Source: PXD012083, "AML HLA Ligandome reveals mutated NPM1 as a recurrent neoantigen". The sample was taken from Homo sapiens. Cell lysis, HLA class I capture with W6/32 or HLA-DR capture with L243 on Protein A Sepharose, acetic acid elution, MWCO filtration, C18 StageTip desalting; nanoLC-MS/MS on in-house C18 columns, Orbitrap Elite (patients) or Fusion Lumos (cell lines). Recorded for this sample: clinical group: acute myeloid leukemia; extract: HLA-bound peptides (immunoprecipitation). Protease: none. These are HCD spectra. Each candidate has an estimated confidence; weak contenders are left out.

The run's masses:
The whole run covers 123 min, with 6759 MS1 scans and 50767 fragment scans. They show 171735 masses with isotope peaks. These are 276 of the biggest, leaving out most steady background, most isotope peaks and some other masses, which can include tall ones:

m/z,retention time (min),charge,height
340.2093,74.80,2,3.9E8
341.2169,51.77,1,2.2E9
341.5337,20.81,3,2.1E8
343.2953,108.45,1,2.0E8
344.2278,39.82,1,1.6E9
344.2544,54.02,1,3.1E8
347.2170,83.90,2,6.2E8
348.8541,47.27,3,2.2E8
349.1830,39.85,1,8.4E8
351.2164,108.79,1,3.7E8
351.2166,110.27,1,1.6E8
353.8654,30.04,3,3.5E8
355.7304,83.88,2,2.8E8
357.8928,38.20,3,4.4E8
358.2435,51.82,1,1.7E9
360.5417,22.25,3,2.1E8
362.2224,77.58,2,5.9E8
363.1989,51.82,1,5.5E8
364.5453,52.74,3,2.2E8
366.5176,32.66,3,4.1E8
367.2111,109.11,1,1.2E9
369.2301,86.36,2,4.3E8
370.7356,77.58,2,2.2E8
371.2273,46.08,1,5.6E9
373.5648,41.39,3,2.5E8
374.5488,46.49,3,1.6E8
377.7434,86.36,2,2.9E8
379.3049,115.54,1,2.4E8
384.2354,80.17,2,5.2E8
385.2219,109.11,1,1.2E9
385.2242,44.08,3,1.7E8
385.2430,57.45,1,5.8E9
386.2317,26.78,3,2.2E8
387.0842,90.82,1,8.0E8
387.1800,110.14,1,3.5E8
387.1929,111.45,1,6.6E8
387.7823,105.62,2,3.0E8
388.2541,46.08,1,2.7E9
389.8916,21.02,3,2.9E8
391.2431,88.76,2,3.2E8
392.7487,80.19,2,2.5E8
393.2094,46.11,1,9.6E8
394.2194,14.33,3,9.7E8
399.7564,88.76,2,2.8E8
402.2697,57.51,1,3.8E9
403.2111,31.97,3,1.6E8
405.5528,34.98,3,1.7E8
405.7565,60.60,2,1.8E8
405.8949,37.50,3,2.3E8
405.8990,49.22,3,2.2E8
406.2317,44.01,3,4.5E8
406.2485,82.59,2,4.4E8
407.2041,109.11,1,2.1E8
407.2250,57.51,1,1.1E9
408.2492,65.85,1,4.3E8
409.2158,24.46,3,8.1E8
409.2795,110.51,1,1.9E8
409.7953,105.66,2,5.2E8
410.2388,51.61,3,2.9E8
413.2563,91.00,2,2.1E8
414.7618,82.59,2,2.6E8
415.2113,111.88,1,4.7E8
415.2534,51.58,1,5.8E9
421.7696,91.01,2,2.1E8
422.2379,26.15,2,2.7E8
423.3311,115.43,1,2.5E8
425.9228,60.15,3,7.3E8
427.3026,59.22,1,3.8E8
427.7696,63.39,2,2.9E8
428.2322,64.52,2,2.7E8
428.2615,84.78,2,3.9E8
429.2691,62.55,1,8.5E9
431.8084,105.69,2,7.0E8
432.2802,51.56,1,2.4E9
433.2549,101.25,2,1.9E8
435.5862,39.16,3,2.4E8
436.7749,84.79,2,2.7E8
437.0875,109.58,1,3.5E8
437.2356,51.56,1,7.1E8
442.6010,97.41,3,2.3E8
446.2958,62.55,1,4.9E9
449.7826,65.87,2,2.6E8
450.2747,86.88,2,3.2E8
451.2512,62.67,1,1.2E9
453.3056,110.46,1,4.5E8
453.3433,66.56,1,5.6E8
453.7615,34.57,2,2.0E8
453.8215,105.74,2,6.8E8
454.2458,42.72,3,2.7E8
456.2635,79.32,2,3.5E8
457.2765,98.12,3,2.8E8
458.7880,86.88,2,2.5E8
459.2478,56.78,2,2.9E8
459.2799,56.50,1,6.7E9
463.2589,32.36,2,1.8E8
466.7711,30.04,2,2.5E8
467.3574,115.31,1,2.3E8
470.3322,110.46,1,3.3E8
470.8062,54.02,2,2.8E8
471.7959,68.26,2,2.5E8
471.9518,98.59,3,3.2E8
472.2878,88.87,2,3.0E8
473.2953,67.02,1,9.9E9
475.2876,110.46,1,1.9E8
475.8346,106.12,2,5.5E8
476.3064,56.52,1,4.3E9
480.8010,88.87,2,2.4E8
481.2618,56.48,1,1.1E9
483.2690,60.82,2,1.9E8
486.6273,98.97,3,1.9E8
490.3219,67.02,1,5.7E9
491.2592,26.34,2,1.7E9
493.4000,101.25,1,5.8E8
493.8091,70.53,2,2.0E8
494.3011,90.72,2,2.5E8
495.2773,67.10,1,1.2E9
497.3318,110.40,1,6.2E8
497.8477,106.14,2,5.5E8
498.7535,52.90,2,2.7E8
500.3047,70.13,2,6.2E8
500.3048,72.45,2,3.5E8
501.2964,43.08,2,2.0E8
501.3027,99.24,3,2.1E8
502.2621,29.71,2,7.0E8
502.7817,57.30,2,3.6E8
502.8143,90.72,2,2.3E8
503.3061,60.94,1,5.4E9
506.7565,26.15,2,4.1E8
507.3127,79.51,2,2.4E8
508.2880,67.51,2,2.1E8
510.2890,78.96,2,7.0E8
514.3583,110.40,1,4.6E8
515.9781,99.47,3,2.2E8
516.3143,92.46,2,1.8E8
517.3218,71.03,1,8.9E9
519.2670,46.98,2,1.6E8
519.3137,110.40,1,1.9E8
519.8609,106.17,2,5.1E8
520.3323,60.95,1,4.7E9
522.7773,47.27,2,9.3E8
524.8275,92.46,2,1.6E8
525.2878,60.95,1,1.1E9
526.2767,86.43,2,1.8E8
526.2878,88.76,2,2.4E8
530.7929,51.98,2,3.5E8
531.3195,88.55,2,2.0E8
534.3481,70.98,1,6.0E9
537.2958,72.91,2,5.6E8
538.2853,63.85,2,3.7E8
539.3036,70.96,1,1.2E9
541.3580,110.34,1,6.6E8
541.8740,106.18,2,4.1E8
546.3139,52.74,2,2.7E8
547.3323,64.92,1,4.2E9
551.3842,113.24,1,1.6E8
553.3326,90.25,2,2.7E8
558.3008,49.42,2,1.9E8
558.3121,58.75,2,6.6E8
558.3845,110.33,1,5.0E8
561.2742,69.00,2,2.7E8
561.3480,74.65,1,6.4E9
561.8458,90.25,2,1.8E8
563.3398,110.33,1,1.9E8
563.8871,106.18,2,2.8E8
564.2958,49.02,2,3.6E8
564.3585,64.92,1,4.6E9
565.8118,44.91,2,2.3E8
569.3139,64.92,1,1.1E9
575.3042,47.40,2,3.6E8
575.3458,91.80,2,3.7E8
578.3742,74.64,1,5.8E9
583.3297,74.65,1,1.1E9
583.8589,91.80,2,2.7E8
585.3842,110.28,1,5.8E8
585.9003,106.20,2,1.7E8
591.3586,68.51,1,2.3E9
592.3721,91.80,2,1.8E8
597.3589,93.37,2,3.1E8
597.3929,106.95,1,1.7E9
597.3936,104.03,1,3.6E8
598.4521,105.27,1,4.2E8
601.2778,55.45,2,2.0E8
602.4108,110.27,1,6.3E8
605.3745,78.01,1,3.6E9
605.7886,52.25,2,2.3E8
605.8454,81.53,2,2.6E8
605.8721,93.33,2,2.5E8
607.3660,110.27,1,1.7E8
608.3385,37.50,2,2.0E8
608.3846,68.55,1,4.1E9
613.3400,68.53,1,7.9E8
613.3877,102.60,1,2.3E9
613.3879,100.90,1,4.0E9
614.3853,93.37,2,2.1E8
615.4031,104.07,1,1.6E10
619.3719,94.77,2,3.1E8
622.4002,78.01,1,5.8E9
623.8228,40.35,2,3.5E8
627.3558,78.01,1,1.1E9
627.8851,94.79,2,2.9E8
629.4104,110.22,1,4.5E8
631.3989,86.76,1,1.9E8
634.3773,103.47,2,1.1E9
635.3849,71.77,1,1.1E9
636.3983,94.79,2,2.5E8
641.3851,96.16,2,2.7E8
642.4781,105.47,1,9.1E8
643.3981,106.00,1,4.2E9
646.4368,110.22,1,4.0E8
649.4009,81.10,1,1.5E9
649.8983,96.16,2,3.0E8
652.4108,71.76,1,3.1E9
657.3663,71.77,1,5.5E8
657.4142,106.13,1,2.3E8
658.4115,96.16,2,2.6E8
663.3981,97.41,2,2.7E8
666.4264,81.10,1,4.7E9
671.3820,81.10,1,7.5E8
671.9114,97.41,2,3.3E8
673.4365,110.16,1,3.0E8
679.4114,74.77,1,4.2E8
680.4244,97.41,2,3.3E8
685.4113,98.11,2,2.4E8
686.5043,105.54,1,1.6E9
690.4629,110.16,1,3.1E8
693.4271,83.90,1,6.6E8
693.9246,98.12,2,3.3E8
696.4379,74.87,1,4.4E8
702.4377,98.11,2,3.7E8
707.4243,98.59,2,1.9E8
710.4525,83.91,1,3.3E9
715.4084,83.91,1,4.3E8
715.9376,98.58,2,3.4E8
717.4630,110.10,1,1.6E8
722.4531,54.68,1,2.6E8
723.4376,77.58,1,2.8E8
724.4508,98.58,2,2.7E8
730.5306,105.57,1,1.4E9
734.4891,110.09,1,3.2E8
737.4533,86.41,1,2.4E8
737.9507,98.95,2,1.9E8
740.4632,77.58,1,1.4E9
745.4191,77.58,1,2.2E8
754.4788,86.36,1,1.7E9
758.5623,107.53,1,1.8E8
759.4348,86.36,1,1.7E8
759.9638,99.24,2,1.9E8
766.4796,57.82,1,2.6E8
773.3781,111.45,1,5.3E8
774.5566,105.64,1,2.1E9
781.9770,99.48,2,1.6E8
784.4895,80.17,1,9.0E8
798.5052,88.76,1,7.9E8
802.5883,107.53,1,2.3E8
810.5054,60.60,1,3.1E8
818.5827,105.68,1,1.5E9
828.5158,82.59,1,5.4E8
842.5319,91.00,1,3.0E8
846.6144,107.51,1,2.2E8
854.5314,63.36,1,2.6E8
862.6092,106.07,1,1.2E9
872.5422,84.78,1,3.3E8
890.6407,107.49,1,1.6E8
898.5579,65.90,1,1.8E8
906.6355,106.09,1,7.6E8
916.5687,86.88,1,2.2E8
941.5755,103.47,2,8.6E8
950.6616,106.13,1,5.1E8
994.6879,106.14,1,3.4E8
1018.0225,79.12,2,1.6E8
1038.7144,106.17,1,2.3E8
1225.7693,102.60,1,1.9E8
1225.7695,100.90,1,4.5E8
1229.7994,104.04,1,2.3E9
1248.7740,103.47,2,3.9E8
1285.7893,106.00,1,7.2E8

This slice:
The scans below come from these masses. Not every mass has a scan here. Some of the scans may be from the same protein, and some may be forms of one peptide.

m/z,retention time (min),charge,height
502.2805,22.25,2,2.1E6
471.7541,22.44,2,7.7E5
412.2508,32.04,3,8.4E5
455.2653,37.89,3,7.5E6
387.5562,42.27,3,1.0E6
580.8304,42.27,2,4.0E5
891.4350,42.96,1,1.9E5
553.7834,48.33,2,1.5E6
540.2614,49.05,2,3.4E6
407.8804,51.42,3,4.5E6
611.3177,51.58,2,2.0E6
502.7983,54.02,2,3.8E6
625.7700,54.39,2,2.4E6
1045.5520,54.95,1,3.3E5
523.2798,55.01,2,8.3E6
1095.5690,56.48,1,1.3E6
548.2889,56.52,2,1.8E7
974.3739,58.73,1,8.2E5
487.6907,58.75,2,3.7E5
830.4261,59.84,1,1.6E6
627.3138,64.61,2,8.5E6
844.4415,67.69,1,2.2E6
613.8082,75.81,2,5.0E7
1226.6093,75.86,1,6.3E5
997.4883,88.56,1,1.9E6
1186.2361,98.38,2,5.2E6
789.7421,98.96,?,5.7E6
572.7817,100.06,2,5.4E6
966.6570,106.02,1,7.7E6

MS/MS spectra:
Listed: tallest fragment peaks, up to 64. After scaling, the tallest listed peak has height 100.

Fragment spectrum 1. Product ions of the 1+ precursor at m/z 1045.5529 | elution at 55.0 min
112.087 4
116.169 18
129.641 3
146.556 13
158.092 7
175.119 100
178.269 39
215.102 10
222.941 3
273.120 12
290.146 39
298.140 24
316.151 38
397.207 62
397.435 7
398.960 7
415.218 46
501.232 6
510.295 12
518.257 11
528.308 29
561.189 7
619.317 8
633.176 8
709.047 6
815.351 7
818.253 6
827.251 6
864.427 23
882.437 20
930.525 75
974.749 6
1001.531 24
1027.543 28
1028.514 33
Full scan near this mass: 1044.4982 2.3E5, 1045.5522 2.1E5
Top hit: DVTVIVEDR (0.99)
Peak annotations:
112.087 → imm R-NH3
175.119 → y1
215.102 → b2
290.146 → y2
316.151 → b3
397.207 → b4-H2O
415.218 → b4
501.232 → y4-NH3
510.295 → b5-H2O
518.257 → y4
528.308 → b5
930.525 → y8
1027.543 → prec-H2O

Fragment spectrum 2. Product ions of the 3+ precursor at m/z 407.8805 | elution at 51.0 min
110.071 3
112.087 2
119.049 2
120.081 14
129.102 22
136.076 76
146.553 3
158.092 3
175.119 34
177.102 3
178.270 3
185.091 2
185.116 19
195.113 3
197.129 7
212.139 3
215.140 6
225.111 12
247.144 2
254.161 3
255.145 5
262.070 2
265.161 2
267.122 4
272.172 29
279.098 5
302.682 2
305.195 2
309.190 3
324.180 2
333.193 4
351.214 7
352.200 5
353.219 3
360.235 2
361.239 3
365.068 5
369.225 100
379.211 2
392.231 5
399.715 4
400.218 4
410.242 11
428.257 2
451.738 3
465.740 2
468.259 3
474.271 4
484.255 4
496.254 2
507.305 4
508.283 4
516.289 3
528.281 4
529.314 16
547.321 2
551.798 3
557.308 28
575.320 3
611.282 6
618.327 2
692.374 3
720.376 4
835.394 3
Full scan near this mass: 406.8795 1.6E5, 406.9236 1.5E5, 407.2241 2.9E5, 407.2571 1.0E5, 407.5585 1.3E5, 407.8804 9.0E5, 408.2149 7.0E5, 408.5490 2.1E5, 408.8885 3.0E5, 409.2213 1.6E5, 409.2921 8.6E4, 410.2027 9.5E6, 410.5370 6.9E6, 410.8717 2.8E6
Top hit: EIKGFYDPPR (0.99)
Peak annotations:
112.087 → imm R-NH3
120.081 → imm F
136.076 → imm Y
158.092 → y1-NH3
175.119 → y1
185.116 → y3^2+
195.113 → int. PP
215.140 → a2
254.161 → y2-H2O
255.145 → y2-NH3
272.172 → y2
279.098 → int. YD
333.193 → int. KGF
351.214 → y3-H2O
352.200 → y3-NH3
353.219 → b3-H2O
369.225 → y3
410.242 → b4-H2O
484.255 → y4
496.254 → int. KGFY
547.321 → a5
557.308 → b5-H2O
575.320 → b5
720.376 → b6-H2O
835.394 → b7-H2O

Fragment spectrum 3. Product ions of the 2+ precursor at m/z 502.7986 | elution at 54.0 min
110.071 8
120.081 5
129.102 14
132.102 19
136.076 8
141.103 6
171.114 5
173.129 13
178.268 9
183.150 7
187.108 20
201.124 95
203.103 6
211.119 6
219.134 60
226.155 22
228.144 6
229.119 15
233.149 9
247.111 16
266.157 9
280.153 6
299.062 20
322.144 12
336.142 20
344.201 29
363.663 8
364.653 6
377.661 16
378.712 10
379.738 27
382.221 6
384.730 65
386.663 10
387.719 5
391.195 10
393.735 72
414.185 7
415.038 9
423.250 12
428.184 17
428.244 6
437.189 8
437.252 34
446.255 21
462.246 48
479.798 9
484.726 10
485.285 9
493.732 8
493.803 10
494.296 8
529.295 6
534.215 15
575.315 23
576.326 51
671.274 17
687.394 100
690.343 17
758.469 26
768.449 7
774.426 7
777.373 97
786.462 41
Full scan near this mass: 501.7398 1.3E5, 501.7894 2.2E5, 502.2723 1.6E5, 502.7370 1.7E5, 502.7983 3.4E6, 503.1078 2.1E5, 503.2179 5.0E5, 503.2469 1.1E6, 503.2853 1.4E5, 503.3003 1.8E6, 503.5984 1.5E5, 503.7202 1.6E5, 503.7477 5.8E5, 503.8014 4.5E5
Top hit: ARFSPKVSL (0.99)
Peak annotations:
120.081 → imm F
132.102 → y1
187.108 → int. VS
201.124 → y2-H2O
211.119 → b2-NH3
219.134 → y2
226.155 → int. PK
228.144 → b2
280.153 → b5^2+
344.201 → b6^2+
384.730 → b7-H2O^2+
393.735 → b7^2+
428.244 → b8-H2O^2+
437.252 → b8^2+
462.246 → b4
687.394 → b6
758.469 → a7
768.449 → b7-H2O
786.462 → b7

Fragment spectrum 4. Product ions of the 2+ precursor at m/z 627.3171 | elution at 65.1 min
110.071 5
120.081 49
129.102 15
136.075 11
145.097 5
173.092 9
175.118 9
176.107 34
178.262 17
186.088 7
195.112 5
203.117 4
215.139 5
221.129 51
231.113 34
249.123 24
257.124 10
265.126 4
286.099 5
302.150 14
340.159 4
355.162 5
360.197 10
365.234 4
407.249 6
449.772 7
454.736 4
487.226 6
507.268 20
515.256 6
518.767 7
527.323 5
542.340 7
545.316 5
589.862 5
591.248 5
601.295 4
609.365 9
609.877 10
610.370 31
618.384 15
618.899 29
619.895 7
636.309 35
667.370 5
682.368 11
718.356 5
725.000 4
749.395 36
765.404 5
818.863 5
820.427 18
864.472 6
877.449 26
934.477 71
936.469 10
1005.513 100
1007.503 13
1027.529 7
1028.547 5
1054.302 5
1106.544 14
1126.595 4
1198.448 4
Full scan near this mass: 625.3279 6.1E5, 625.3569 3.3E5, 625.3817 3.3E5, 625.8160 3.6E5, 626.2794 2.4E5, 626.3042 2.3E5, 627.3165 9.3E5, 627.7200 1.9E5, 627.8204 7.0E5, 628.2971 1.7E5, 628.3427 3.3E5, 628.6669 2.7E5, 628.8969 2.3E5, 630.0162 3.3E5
Top hit: FTAGGAIEFGQR (0.99)
Peak annotations:
120.081 → imm F
145.097 → int. TA-CO
173.092 → int. TA
175.118 → y1
186.088 → int. GQ
221.129 → a2
231.113 → b2-H2O
249.123 → b2
257.124 → int. AGGA
302.150 → b3-H2O
360.197 → y3
487.226 → b6-H2O
507.268 → y4
636.309 → y5
749.395 → y6
820.427 → y7
877.449 → y8
934.477 → y9
1005.513 → y10
1106.544 → y11

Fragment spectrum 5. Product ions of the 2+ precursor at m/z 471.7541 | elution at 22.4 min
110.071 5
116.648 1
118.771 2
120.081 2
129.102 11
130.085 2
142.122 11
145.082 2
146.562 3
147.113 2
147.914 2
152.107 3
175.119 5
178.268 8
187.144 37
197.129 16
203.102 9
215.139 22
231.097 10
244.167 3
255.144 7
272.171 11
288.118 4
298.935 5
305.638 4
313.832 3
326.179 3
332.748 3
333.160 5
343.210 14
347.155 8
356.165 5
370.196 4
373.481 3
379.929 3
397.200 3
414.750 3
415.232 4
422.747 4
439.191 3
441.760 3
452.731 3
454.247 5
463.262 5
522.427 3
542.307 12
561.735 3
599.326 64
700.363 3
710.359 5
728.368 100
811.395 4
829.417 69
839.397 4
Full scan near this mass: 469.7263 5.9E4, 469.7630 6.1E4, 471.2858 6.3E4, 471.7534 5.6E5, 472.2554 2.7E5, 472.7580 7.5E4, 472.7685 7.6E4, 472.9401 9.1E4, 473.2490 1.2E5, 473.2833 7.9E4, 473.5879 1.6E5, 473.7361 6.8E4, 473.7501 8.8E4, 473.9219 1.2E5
Top hit: ITEGAQAPR (0.99)
Peak annotations:
175.119 → y1
187.144 → a2
197.129 → b2-H2O
203.102 → int. TE-CO
215.139 → b2
231.097 → int. TE
255.144 → y2-NH3
272.171 → y2
288.118 → int. TEG
326.179 → y3-NH3
343.210 → y3
542.307 → y5
599.326 → y6
710.359 → y7-H2O
728.368 → y7
829.417 → y8

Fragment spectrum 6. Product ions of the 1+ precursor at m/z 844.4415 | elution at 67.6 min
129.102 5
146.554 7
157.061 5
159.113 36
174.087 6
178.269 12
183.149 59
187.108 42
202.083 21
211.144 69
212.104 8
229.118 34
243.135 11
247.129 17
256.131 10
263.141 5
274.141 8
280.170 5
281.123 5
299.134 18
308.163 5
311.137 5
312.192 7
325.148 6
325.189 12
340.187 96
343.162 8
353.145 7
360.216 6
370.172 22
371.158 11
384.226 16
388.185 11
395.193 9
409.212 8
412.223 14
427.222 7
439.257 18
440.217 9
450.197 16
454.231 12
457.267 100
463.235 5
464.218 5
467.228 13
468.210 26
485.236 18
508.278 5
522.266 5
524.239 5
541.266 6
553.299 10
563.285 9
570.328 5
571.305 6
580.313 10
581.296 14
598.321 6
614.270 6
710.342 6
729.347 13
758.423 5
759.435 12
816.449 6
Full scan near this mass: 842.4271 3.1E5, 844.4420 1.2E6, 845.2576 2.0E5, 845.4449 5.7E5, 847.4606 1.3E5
Top hit: SVSNPLEV (0.99)
Peak annotations:
159.113 → a2
187.108 → b2
229.118 → y2-H2O
247.129 → y2
274.141 → b3
281.123 → int. SNP-H2O
299.134 → int. SNP
325.189 → int. NPL
340.187 → int. PLE
360.216 → y3
370.172 → b4-H2O
371.158 → b4-NH3
388.185 → b4
412.223 → int. SNPL
439.257 → y4-H2O
454.231 → int. NPLE
457.267 → y4
467.228 → b5-H2O
468.210 → b5-NH3
485.236 → b5
553.299 → y5-H2O
570.328 → a6
571.305 → y5
580.313 → b6-H2O
581.296 → b6-NH3
598.321 → b6
710.342 → b7-NH3

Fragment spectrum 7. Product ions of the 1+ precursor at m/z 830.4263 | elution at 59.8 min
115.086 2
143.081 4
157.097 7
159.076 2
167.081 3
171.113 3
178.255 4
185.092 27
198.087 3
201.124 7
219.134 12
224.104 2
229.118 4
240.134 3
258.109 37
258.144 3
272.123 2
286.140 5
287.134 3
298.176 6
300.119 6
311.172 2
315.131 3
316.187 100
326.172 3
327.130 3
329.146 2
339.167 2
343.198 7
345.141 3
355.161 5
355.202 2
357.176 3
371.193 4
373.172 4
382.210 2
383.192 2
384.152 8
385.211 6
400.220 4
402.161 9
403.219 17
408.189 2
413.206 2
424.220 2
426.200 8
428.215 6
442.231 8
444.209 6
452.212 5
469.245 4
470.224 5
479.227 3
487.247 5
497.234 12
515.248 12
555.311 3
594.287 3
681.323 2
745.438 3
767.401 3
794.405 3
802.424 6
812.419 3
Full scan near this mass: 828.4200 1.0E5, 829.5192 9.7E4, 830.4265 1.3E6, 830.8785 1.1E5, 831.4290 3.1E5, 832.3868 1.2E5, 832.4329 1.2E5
Top hit: AADLGSPSL (0.99)
Peak annotations:
115.086 → a2
143.081 → b2
157.097 → int. SP-CO
167.081 → int. SP-H2O
171.113 → int. LG
185.092 → int. SP
201.124 → y2-H2O
219.134 → y2
229.118 → int. DL
240.134 → int. LGS-H2O
258.109 → b3
258.144 → int. LGS
272.123 → int. SPS
286.140 → int. DLG
298.176 → y3-H2O
316.187 → y3
329.146 → int. GSPS
343.198 → a4
357.176 → int. ADLG
371.193 → b4
373.172 → int. DLGS
385.211 → y4-H2O
400.220 → a5
403.219 → y4
428.215 → b5
442.231 → y5-H2O
497.234 → b6-H2O
515.248 → b6
555.311 → y6-H2O
594.287 → b7-H2O
681.323 → b8-H2O
812.419 → prec-H2O

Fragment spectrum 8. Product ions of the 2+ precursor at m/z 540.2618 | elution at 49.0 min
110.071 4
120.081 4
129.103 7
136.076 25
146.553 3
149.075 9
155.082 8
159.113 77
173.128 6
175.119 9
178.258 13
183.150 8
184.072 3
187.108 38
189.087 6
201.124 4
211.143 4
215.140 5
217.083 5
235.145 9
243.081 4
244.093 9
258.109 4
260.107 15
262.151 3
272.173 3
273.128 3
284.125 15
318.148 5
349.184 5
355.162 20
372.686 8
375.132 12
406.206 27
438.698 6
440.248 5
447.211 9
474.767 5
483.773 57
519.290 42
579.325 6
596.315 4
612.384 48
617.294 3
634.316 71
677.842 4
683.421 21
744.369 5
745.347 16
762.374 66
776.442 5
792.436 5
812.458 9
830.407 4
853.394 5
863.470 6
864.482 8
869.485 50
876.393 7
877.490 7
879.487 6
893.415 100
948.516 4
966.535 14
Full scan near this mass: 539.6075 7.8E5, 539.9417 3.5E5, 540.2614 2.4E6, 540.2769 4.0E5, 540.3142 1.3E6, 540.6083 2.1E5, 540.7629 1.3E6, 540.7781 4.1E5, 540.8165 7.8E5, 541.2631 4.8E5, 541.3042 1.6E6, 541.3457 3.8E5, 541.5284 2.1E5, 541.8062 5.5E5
Top hit: SVMQDLGSSR (0.99)
Peak annotations:
159.113 → a2
175.119 → y1
187.108 → b2
244.093 → int. QD
260.107 → int. MQ
262.151 → y2
318.148 → b3
349.184 → y3
372.686 → y7-H2O^2+
375.132 → int. MQD
406.206 → y4
438.698 → y8-NH3^2+
447.211 → y8^2+
519.290 → y5
617.294 → y6-NH3
634.316 → y6
744.369 → y7-H2O
745.347 → y7-NH3
762.374 → y7
876.393 → y8-NH3
893.415 → y8

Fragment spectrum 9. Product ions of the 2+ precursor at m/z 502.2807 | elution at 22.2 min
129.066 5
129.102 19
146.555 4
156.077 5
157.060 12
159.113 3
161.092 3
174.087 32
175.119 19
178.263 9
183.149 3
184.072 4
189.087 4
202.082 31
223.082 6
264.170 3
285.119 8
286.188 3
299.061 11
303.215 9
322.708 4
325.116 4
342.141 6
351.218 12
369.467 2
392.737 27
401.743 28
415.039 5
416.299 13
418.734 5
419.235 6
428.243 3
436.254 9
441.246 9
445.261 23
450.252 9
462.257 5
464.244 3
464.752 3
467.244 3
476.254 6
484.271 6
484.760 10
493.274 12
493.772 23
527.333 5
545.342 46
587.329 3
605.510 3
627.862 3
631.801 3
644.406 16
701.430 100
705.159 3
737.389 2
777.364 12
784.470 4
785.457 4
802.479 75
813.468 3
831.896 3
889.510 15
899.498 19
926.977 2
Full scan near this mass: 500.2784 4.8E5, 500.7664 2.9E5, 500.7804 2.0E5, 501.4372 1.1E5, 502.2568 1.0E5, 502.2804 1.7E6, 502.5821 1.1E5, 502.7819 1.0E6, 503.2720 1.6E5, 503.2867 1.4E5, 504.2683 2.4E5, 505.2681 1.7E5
Top hit: NSTGVEIKR (0.99)
Peak annotations:
161.092 → int. ST-CO
174.087 → a2
175.119 → y1
184.072 → b2-H2O
189.087 → int. ST
202.082 → b2
264.170 → y4-H2O^2+
285.119 → b3-H2O
286.188 → y2-NH3
303.215 → y2
322.708 → y5^2+
342.141 → b4-H2O
351.218 → y6^2+
392.737 → y7-H2O^2+
401.743 → y7^2+
416.299 → y3
436.254 → y8-H2O^2+
445.261 → y8^2+
493.274 → prec-H2O^2+
493.772 → prec-NH3^2+
527.333 → y4-H2O
545.342 → y4
644.406 → y5
701.430 → y6
784.470 → y7-H2O
785.457 → y7-NH3
802.479 → y7
889.510 → y8

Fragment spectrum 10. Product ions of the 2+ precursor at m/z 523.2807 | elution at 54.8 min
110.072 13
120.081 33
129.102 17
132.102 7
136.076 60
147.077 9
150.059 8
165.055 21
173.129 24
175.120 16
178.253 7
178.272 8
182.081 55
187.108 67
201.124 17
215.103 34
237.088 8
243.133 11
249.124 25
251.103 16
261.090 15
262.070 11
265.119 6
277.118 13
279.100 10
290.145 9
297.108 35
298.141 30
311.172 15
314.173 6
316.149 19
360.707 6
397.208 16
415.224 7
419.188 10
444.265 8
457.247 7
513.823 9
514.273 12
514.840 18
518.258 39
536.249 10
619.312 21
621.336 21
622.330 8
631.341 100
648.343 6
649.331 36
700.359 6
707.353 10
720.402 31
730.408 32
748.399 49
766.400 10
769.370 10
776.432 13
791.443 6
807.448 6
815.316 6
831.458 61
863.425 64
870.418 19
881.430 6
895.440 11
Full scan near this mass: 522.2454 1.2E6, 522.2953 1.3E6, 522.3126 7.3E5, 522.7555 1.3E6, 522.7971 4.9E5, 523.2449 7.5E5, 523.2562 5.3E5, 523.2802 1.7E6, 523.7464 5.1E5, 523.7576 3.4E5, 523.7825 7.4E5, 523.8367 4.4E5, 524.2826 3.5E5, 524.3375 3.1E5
The same neutral mass as scan 1, at another charge and at about the same time. Shared peaks include scan 1's b2, b3, b4, y1, y2 and y4.
Top hit: DVTVIVEDR (0.99)
Peak annotations:
175.120 → y1
187.108 → a2
215.103 → b2
290.145 → y2
298.141 → b3-H2O
316.149 → b3
397.208 → b4-H2O
415.224 → b4
419.188 → y3
457.247 → y8-NH3^2+
514.273 → prec-H2O^2+
518.258 → y4
631.341 → y5
730.408 → y6
831.458 → y7

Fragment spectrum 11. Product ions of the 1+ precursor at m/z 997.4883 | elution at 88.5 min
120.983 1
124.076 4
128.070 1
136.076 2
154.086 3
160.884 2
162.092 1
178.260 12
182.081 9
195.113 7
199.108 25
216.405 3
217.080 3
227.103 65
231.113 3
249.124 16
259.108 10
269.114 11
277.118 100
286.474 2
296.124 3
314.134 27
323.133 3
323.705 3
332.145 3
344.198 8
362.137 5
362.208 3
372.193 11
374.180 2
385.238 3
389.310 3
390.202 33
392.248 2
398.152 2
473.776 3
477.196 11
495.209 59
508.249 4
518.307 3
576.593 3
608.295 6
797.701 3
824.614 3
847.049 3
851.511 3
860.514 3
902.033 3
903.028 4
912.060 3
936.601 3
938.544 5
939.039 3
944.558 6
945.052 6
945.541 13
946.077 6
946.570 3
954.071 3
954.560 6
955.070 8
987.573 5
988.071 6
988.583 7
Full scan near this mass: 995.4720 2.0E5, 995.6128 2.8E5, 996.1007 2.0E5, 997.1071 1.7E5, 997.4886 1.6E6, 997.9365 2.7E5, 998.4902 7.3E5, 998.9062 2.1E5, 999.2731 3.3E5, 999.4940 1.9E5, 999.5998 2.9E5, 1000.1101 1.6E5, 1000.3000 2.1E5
Top hit: EFIIPESY (0.99)
Peak annotations:
136.076 → imm Y
182.081 → y1
199.108 → int. PE-CO
217.080 → int. ES
227.103 → int. PE
249.124 → a2
269.114 → y2
277.118 → b2
296.124 → int. PES-H2O
314.134 → int. PES
362.208 → a3
390.202 → b3
398.152 → y3
477.196 → y4-H2O
495.209 → y4
608.295 → y5

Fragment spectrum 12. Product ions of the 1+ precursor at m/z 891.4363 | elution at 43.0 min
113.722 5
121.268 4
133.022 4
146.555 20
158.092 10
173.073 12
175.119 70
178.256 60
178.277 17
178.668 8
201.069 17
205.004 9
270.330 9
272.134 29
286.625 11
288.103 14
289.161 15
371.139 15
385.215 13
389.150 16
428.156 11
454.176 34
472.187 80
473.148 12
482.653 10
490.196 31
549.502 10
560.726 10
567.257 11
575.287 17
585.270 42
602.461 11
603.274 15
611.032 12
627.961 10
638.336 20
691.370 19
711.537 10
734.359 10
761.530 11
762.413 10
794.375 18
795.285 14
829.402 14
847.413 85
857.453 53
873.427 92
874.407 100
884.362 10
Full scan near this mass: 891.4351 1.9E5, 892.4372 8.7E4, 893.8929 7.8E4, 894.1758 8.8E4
Top hit: PCSTTINR (0.99)
Peak annotations:
173.073 → a2
175.119 → y1
201.069 → b2
288.103 → b3
289.161 → y2
371.139 → b4-H2O
389.150 → b4
472.187 → b5-H2O
490.196 → b5
575.287 → a6
585.270 → b6-H2O
603.274 → b6
691.370 → y6
794.375 → y7
873.427 → prec-H2O
874.407 → prec-NH3

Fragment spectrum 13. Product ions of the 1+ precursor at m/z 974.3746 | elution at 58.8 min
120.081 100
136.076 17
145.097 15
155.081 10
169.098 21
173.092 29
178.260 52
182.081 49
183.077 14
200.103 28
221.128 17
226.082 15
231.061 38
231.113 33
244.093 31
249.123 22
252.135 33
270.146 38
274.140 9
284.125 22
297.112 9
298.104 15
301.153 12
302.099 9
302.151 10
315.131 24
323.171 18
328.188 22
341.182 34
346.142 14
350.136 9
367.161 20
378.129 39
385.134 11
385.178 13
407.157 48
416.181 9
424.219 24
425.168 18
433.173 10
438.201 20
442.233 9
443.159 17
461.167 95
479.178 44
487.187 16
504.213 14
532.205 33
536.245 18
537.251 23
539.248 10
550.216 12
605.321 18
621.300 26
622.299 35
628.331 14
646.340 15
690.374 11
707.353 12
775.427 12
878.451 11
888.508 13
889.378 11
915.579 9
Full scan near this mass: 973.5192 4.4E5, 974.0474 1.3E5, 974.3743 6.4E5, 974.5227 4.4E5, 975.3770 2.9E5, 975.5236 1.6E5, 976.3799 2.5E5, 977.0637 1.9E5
Top hit: DDFTAQDY (0.90)
Peak annotations:
120.081 → imm F
136.076 → imm Y
182.081 → y1
231.061 → b2
297.112 → y2
301.153 → int. TAQ
315.131 → int. AQD
350.136 → a3
378.129 → b3
407.157 → y3-H2O
416.181 → int. TAQD
425.168 → y3
461.167 → b4-H2O
479.178 → b4
532.205 → b5-H2O
550.216 → b5

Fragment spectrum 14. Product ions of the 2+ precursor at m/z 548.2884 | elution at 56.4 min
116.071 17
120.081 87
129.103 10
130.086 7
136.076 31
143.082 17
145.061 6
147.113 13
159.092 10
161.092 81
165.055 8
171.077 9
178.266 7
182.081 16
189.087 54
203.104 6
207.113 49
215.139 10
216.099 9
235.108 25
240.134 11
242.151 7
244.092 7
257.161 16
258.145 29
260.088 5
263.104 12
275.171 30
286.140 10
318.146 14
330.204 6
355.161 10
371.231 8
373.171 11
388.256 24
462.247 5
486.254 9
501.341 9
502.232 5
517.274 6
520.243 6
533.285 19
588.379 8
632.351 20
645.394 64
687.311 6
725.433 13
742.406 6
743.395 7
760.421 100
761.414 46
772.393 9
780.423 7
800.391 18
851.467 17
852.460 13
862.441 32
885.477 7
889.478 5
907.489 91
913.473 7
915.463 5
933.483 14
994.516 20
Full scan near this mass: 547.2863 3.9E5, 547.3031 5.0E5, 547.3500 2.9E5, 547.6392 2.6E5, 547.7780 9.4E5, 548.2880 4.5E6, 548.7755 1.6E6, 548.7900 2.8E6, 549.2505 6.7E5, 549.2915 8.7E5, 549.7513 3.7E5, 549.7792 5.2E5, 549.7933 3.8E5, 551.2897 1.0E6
Top hit: TSFDGSLIQK (0.99)
Peak annotations:
120.081 → imm F
129.103 → y1-H2O
130.086 → y1-NH3
145.061 → int. GS
147.113 → y1
161.092 → a2
171.077 → b2-H2O
189.087 → b2
242.151 → int. IQ
257.161 → y2-H2O
258.145 → y2-NH3
260.088 → int. DGS
263.104 → int. FD
275.171 → y2
318.146 → b3-H2O
371.231 → y3-NH3
373.171 → int. DGSL
388.256 → y3
501.341 → y4
645.394 → y6
742.406 → y7-H2O
743.395 → y7-NH3
760.421 → y7
889.478 → y8-H2O
907.489 → y8
994.516 → y9
Likely co-fragmented peptide: YATEVAWTR (2+), giving b2 235.108, y3 462.247, y4 533.285, y5 632.351, y7 862.441, y8 933.483

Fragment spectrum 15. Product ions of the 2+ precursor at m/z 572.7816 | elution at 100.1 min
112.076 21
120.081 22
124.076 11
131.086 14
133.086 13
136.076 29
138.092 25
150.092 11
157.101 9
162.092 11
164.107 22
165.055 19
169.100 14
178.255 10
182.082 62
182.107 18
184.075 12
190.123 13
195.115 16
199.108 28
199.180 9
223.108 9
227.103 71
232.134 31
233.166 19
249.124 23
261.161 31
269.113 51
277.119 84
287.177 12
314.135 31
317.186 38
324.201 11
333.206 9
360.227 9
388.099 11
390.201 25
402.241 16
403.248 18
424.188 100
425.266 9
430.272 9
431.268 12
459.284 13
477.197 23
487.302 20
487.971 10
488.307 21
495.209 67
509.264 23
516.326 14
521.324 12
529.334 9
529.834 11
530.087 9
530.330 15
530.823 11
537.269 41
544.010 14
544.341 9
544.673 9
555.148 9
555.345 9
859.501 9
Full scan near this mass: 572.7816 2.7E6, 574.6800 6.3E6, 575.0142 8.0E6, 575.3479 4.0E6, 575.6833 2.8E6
Against scan 11, the neutral mass is about 147.07 Da heavier. Recurring here: that scan's y1, y2 and y4. Shifted by that mass: scan 11's b2 to 424.188 (b3 here), b3 to 537.269 (b4 here).
Top hit: FEFIIPESY (0.99)
Peak annotations:
120.081 → imm F
136.076 → imm Y
182.082 → y1
249.124 → a2
269.113 → y2
277.119 → b2
314.135 → int. PES
390.201 → int. EFI
424.188 → b3
477.197 → y4-H2O
495.209 → y4
537.269 → b4

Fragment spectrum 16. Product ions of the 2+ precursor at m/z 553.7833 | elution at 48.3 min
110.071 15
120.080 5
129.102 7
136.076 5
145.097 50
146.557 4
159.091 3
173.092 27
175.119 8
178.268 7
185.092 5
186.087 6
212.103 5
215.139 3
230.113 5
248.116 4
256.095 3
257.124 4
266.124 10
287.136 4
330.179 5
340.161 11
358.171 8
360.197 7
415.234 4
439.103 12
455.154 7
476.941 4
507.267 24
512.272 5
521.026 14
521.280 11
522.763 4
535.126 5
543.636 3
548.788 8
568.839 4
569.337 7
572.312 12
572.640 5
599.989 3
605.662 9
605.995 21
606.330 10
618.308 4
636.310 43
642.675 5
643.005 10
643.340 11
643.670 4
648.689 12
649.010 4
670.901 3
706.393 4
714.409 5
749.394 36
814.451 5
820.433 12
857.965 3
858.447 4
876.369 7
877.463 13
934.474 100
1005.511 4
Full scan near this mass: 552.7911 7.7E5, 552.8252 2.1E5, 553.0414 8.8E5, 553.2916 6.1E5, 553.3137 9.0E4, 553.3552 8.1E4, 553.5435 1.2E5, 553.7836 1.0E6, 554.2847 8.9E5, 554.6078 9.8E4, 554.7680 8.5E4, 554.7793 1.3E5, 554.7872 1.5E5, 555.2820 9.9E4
Relative to scan 4, the neutral mass is about 147.07 Da lighter. Recurring here: that scan's y1, y3, y4, y5, y6, y7, y9 and y10.
Top hit: TAGGAIEFGQR (0.99)
Peak annotations:
120.080 → imm F
145.097 → a2
173.092 → b2
175.119 → y1
186.087 → int. GQ
212.103 → b3-H2O
230.113 → b3
257.124 → int. AGGA
287.136 → b4
330.179 → a5
340.161 → b5-H2O
358.171 → b5
360.197 → y3
507.267 → y4
636.310 → y5
749.394 → y6
820.433 → y7
934.474 → y9
1005.511 → y10

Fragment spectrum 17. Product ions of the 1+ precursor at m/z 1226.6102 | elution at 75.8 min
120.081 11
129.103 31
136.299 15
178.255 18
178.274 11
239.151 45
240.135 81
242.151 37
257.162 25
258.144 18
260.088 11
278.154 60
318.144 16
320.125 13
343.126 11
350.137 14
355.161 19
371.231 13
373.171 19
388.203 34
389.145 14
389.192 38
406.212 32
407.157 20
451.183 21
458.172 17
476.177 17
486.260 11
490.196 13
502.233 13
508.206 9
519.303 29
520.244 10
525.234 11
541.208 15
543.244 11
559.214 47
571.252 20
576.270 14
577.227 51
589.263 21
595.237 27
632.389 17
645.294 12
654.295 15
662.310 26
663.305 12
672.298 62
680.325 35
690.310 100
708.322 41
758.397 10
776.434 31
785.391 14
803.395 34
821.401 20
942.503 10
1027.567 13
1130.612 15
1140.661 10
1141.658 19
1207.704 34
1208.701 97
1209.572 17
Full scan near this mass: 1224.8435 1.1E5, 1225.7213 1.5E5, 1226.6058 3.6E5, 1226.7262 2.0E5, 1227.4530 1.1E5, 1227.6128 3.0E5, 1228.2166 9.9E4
Relative to scan 14, the neutral mass is about 131.04 Da heavier. Shifted by that mass: scan 14's y1 to 278.154 (y2 here), y2 to 406.212 (y3 here), y6 to 776.434 (y7 here).
Top hit: TSFDGSLIQKM (0.99)
Peak annotations:
120.081 → imm F
240.135 → int. GSL-H2O
258.144 → int. GSL
260.088 → int. DGS
278.154 → y2
320.125 → int. FDG
350.137 → int. SFD
371.231 → int. GSLI
373.171 → int. DGSL
388.203 → y3-H2O
406.212 → y3
407.157 → int. SFDG
451.183 → b4
490.196 → b5-H2O
508.206 → b5
577.227 → b6-H2O
595.237 → b6
680.325 → a7
690.310 → b7-H2O
708.322 → b7
776.434 → y7
803.395 → b8-H2O
821.401 → b8

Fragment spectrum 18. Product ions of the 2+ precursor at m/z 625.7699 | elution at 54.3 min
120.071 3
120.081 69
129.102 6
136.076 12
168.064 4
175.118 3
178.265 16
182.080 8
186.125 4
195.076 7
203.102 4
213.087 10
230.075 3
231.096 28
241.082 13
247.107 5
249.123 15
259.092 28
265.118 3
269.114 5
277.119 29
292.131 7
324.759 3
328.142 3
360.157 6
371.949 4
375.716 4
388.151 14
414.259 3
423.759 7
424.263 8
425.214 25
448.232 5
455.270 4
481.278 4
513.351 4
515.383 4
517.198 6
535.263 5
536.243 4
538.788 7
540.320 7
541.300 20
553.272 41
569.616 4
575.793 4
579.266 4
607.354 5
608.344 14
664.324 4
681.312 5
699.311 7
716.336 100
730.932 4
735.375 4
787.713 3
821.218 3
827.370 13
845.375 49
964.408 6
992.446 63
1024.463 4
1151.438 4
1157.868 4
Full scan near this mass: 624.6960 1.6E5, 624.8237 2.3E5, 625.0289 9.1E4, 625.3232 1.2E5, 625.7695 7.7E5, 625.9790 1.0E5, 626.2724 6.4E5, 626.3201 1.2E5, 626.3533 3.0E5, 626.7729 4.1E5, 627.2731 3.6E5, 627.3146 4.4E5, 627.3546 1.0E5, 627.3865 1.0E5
Top hit: EEFEYQRSY (0.99)
Peak annotations:
120.081 → imm F
136.076 → imm Y
182.080 → y1
231.096 → a2
241.082 → b2-H2O
249.123 → int. EF-CO
259.092 → b2
269.114 → y2
277.119 → int. EF
292.131 → int. YQ
388.151 → b3-H2O
425.214 → y3
448.232 → int. YQR
517.198 → b4-H2O
535.263 → y4-H2O
536.243 → y4-NH3
553.272 → y4
699.311 → y5-NH3
716.336 → y5
827.370 → y6-H2O
845.375 → y6
964.408 → b7-H2O
992.446 → y7

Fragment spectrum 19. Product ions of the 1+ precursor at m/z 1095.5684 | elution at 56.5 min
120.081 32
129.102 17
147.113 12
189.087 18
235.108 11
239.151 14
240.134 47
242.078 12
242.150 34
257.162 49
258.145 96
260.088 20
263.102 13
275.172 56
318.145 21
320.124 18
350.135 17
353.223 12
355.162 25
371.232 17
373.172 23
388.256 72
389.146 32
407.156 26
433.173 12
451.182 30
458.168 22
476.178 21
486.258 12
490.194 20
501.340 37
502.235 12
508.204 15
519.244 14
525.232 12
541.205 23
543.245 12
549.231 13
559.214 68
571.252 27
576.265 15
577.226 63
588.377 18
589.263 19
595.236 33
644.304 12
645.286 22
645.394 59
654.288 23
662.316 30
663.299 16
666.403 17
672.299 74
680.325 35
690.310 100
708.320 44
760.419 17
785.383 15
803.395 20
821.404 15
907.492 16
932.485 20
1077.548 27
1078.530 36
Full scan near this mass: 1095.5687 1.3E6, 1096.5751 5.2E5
Same neutral mass as scan 14, in a different charge state and at about the same time. Shared peaks include that scan's b2, y1, y2, y3, y4, y6, y7 and y8.
Top hit: TSFDGSLIQK (0.99)
Peak annotations:
120.081 → imm F
129.102 → y1-H2O
147.113 → y1
189.087 → b2
235.108 → int. SF
240.134 → int. GSL-H2O
242.078 → int. DGS-H2O
242.150 → int. IQ
257.162 → y2-H2O
258.145 → int. GSL
260.088 → int. DGS
263.102 → int. FD
275.172 → y2
320.124 → int. FDG
350.135 → int. SFD
371.232 → int. GSLI
373.172 → int. DGSL
388.256 → y3
407.156 → int. SFDG
451.182 → b4
490.194 → b5-H2O
501.340 → y4
508.204 → b5
577.226 → b6-H2O
588.377 → y5
595.236 → b6
645.394 → y6
680.325 → a7
690.310 → b7-H2O
708.320 → b7
760.419 → y7
803.395 → b8-H2O
821.404 → b8
907.492 → y8

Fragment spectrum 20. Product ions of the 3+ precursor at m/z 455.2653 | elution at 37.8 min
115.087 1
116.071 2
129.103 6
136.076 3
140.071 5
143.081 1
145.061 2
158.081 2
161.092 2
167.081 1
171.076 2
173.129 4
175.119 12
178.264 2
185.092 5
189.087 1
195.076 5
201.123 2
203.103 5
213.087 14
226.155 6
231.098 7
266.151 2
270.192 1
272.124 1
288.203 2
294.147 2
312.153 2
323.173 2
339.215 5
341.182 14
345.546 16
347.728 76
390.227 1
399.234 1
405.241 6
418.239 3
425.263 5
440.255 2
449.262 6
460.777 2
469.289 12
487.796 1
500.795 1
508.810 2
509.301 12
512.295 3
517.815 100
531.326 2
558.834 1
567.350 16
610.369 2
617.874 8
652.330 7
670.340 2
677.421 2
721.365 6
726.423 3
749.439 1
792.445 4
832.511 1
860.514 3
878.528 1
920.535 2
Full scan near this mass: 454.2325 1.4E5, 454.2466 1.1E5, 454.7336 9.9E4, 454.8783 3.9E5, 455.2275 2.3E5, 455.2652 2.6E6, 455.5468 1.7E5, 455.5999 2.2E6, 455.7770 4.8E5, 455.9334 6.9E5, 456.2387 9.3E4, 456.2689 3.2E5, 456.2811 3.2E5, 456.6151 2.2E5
Top hit: ETVPKDLRHLR (0.99)
Peak annotations:
173.129 → int. TV-CO
175.119 → y1
201.123 → int. TV
203.103 → a2
213.087 → b2-H2O
226.155 → int. PK
231.098 → b2
270.192 → y2-H2O
288.203 → y2
312.153 → b3-H2O
339.215 → y5-NH3^2+
341.182 → int. PKD
345.546 → y8^3+
347.728 → y5^2+
405.241 → y6^2+
425.263 → y3
449.262 → prec-H2O^3+
460.777 → y7-NH3^2+
469.289 → y7^2+
508.810 → y8-H2O^2+
509.301 → y8-NH3^2+
517.815 → y8^2+
558.834 → y9-NH3^2+
567.350 → y9^2+
610.369 → int. PKDLR
617.874 → y10^2+
652.330 → b6-H2O
670.340 → b6
677.421 → y5-NH3
792.445 → y6-NH3
920.535 → y7-NH3

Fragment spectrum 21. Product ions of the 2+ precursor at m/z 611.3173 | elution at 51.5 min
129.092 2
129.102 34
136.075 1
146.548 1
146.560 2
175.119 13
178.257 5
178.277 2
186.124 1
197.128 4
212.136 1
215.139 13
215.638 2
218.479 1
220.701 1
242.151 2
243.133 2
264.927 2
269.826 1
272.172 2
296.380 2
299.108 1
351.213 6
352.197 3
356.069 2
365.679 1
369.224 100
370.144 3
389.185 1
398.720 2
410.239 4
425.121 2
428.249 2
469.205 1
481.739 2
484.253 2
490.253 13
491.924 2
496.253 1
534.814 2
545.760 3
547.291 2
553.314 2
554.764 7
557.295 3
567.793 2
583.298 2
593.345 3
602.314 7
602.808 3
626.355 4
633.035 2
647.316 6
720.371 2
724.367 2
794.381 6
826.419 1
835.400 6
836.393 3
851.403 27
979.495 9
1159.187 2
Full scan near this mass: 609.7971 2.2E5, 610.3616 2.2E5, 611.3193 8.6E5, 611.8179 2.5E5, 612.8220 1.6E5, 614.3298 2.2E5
The same neutral mass as scan 2, at another charge and at about the same time. The peaks in common include scan 2's y1, y2, y3 and y4.
Top hit: EIKGFYDPPR (0.99)
Peak annotations:
136.075 → imm Y
175.119 → y1
186.124 → int. KG
215.139 → a2
243.133 → b2
272.172 → y2
351.213 → y3-H2O
352.197 → y3-NH3
369.224 → y3
389.185 → y6-NH3^2+
410.239 → b4-H2O
428.249 → b4
481.739 → y8-NH3^2+
484.253 → y4
490.253 → y8^2+
496.253 → int. KGFY
602.314 → prec-H2O^2+
602.808 → prec-NH3^2+
647.316 → y5
720.371 → b6-H2O
794.381 → y6
835.400 → b7-H2O
836.393 → b7-NH3
851.403 → y7
979.495 → y8

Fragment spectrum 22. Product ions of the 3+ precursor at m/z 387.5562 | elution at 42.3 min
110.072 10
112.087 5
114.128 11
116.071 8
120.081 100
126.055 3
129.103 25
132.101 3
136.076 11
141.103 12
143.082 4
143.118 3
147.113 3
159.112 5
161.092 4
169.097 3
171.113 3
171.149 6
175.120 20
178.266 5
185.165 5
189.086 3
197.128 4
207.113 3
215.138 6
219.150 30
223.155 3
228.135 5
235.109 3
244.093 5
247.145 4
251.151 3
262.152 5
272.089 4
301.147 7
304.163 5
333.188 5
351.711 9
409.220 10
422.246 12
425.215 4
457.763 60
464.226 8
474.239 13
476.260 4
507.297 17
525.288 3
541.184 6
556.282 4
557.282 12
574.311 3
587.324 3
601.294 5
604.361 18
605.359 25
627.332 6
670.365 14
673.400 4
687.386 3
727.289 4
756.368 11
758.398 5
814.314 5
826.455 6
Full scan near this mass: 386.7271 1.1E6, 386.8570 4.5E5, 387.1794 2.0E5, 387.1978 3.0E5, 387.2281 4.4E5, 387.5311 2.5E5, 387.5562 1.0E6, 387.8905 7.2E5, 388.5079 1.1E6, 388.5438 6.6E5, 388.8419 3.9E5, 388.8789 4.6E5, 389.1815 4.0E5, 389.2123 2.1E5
Top hit: FVAGVINRER (0.99)
Peak annotations:
112.087 → imm R-NH3
120.081 → imm F
143.118 → int. VA-CO
171.113 → int. VA
175.120 → y1
219.150 → a2
228.135 → int. IN
247.145 → b2
304.163 → y2
422.246 → y7^2+
457.763 → y8^2+
507.297 → y9^2+
557.282 → y4-NH3
574.311 → y4
670.365 → y5-NH3
687.386 → y5
826.455 → y7-NH3

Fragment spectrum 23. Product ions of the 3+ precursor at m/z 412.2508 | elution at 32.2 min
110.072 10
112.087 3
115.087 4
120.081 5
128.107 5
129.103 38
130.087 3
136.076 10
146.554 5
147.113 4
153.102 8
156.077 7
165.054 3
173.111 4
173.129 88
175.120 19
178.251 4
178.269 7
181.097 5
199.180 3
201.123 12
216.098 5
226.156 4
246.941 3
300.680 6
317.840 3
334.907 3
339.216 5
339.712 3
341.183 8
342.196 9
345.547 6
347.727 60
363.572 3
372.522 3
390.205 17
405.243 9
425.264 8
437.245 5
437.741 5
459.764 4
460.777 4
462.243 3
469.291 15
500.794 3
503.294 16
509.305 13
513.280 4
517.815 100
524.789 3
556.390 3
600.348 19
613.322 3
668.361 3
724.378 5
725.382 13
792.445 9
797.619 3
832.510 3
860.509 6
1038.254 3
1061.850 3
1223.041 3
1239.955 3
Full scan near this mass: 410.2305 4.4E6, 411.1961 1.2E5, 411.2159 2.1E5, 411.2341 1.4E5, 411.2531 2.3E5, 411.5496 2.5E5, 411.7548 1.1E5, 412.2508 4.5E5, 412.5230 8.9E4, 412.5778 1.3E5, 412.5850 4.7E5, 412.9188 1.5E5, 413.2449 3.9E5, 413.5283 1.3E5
Compared with scan 20, this peptide measures about 129.04 Da lighter. The peaks in common include that scan's y1, y3, y5^2+, y6^2+, y7^2+, y8^2+ and y8^3+.
Top hit: TVPKDLRHLR (0.99)
Peak annotations:
110.072 → imm H
112.087 → imm R-NH3
173.129 → a2
175.120 → y1
201.123 → b2
226.156 → int. PK
339.216 → y5-NH3^2+
341.183 → int. PKD
345.547 → y8^3+
347.727 → y5^2+
405.243 → y6^2+
425.264 → y3
460.777 → y7-NH3^2+
469.291 → y7^2+
509.305 → y8-NH3^2+
517.815 → y8^2+
792.445 → y6-NH3

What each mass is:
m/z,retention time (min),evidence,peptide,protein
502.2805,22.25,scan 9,NSTGVEIKR,CNOT11
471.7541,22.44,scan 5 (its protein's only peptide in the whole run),ITEGAQAPR,CFP (rests on one peptide)
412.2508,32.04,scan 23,TVPKDLRHLR,SUPT4H1
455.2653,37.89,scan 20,ETVPKDLRHLR,SUPT4H1
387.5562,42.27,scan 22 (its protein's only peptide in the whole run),FVAGVINRER,ATP6V0A1 (rests on one peptide)
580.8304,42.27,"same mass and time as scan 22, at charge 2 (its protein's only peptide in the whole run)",FVAGVINRER,ATP6V0A1 (rests on one peptide)
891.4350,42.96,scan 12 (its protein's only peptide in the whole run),PCSTTINR,SMARCB1 (rests on one peptide)
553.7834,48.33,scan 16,TAGGAIEFGQR,WBP2
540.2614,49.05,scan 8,SVMQDLGSSR,TRIP12
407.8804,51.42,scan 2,EIKGFYDPPR,HNRNPH3
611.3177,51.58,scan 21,EIKGFYDPPR,HNRNPH3
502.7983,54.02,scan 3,ARFSPKVSL,TRIP12
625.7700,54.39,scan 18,EEFEYQRSY,DEPDC1B
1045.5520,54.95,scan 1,DVTVIVEDR,ZBTB33
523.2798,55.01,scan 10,DVTVIVEDR,ZBTB33
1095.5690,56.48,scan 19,TSFDGSLIQK,ZBTB33
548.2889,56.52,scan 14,TSFDGSLIQK,ZBTB33
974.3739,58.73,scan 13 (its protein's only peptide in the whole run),DDFTAQDY,CRLF3 (rests on one peptide)
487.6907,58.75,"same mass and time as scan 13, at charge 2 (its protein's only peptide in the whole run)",DDFTAQDY,CRLF3 (rests on one peptide)
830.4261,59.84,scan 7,AADLGSPSL,TRIP12
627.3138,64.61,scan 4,FTAGGAIEFGQR,WBP2
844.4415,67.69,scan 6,SVSNPLEV,TRIP12
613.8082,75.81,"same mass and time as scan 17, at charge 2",TSFDGSLIQKM,ZBTB33
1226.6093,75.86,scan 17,TSFDGSLIQKM,ZBTB33
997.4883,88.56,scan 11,EFIIPESY,ZBTB33
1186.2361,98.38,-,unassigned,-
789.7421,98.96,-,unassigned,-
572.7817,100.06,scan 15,FEFIIPESY,ZBTB33
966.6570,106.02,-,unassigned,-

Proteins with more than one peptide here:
- Scans 1, 10, 11, 14, 15, 17 and 19: 5 peptides of Transcriptional regulator Kaiso (ZBTB33, Q86T24). These scans cover residues 33-41, 365-375 and 664-672 of its 672 residues.
- Scans 3, 6, 7 and 8: 4 peptides of E3 ubiquitin-protein ligase TRIP12 (TRIP12, Q14669). These scans cover residues 264-272, 972-980, 1445-1452 and 1604-1613 of its 1992 residues.
- Scans 4 and 16: 2 peptides of WW domain-binding protein 2 (WBP2, Q969T9). These scans cover residues 114-125 of its 261 residues.
- Scans 20 and 23: 2 peptides of Transcription elongation factor SPT4 (SUPT4H1, P63272). These scans cover residues 4-14 of its 117 residues.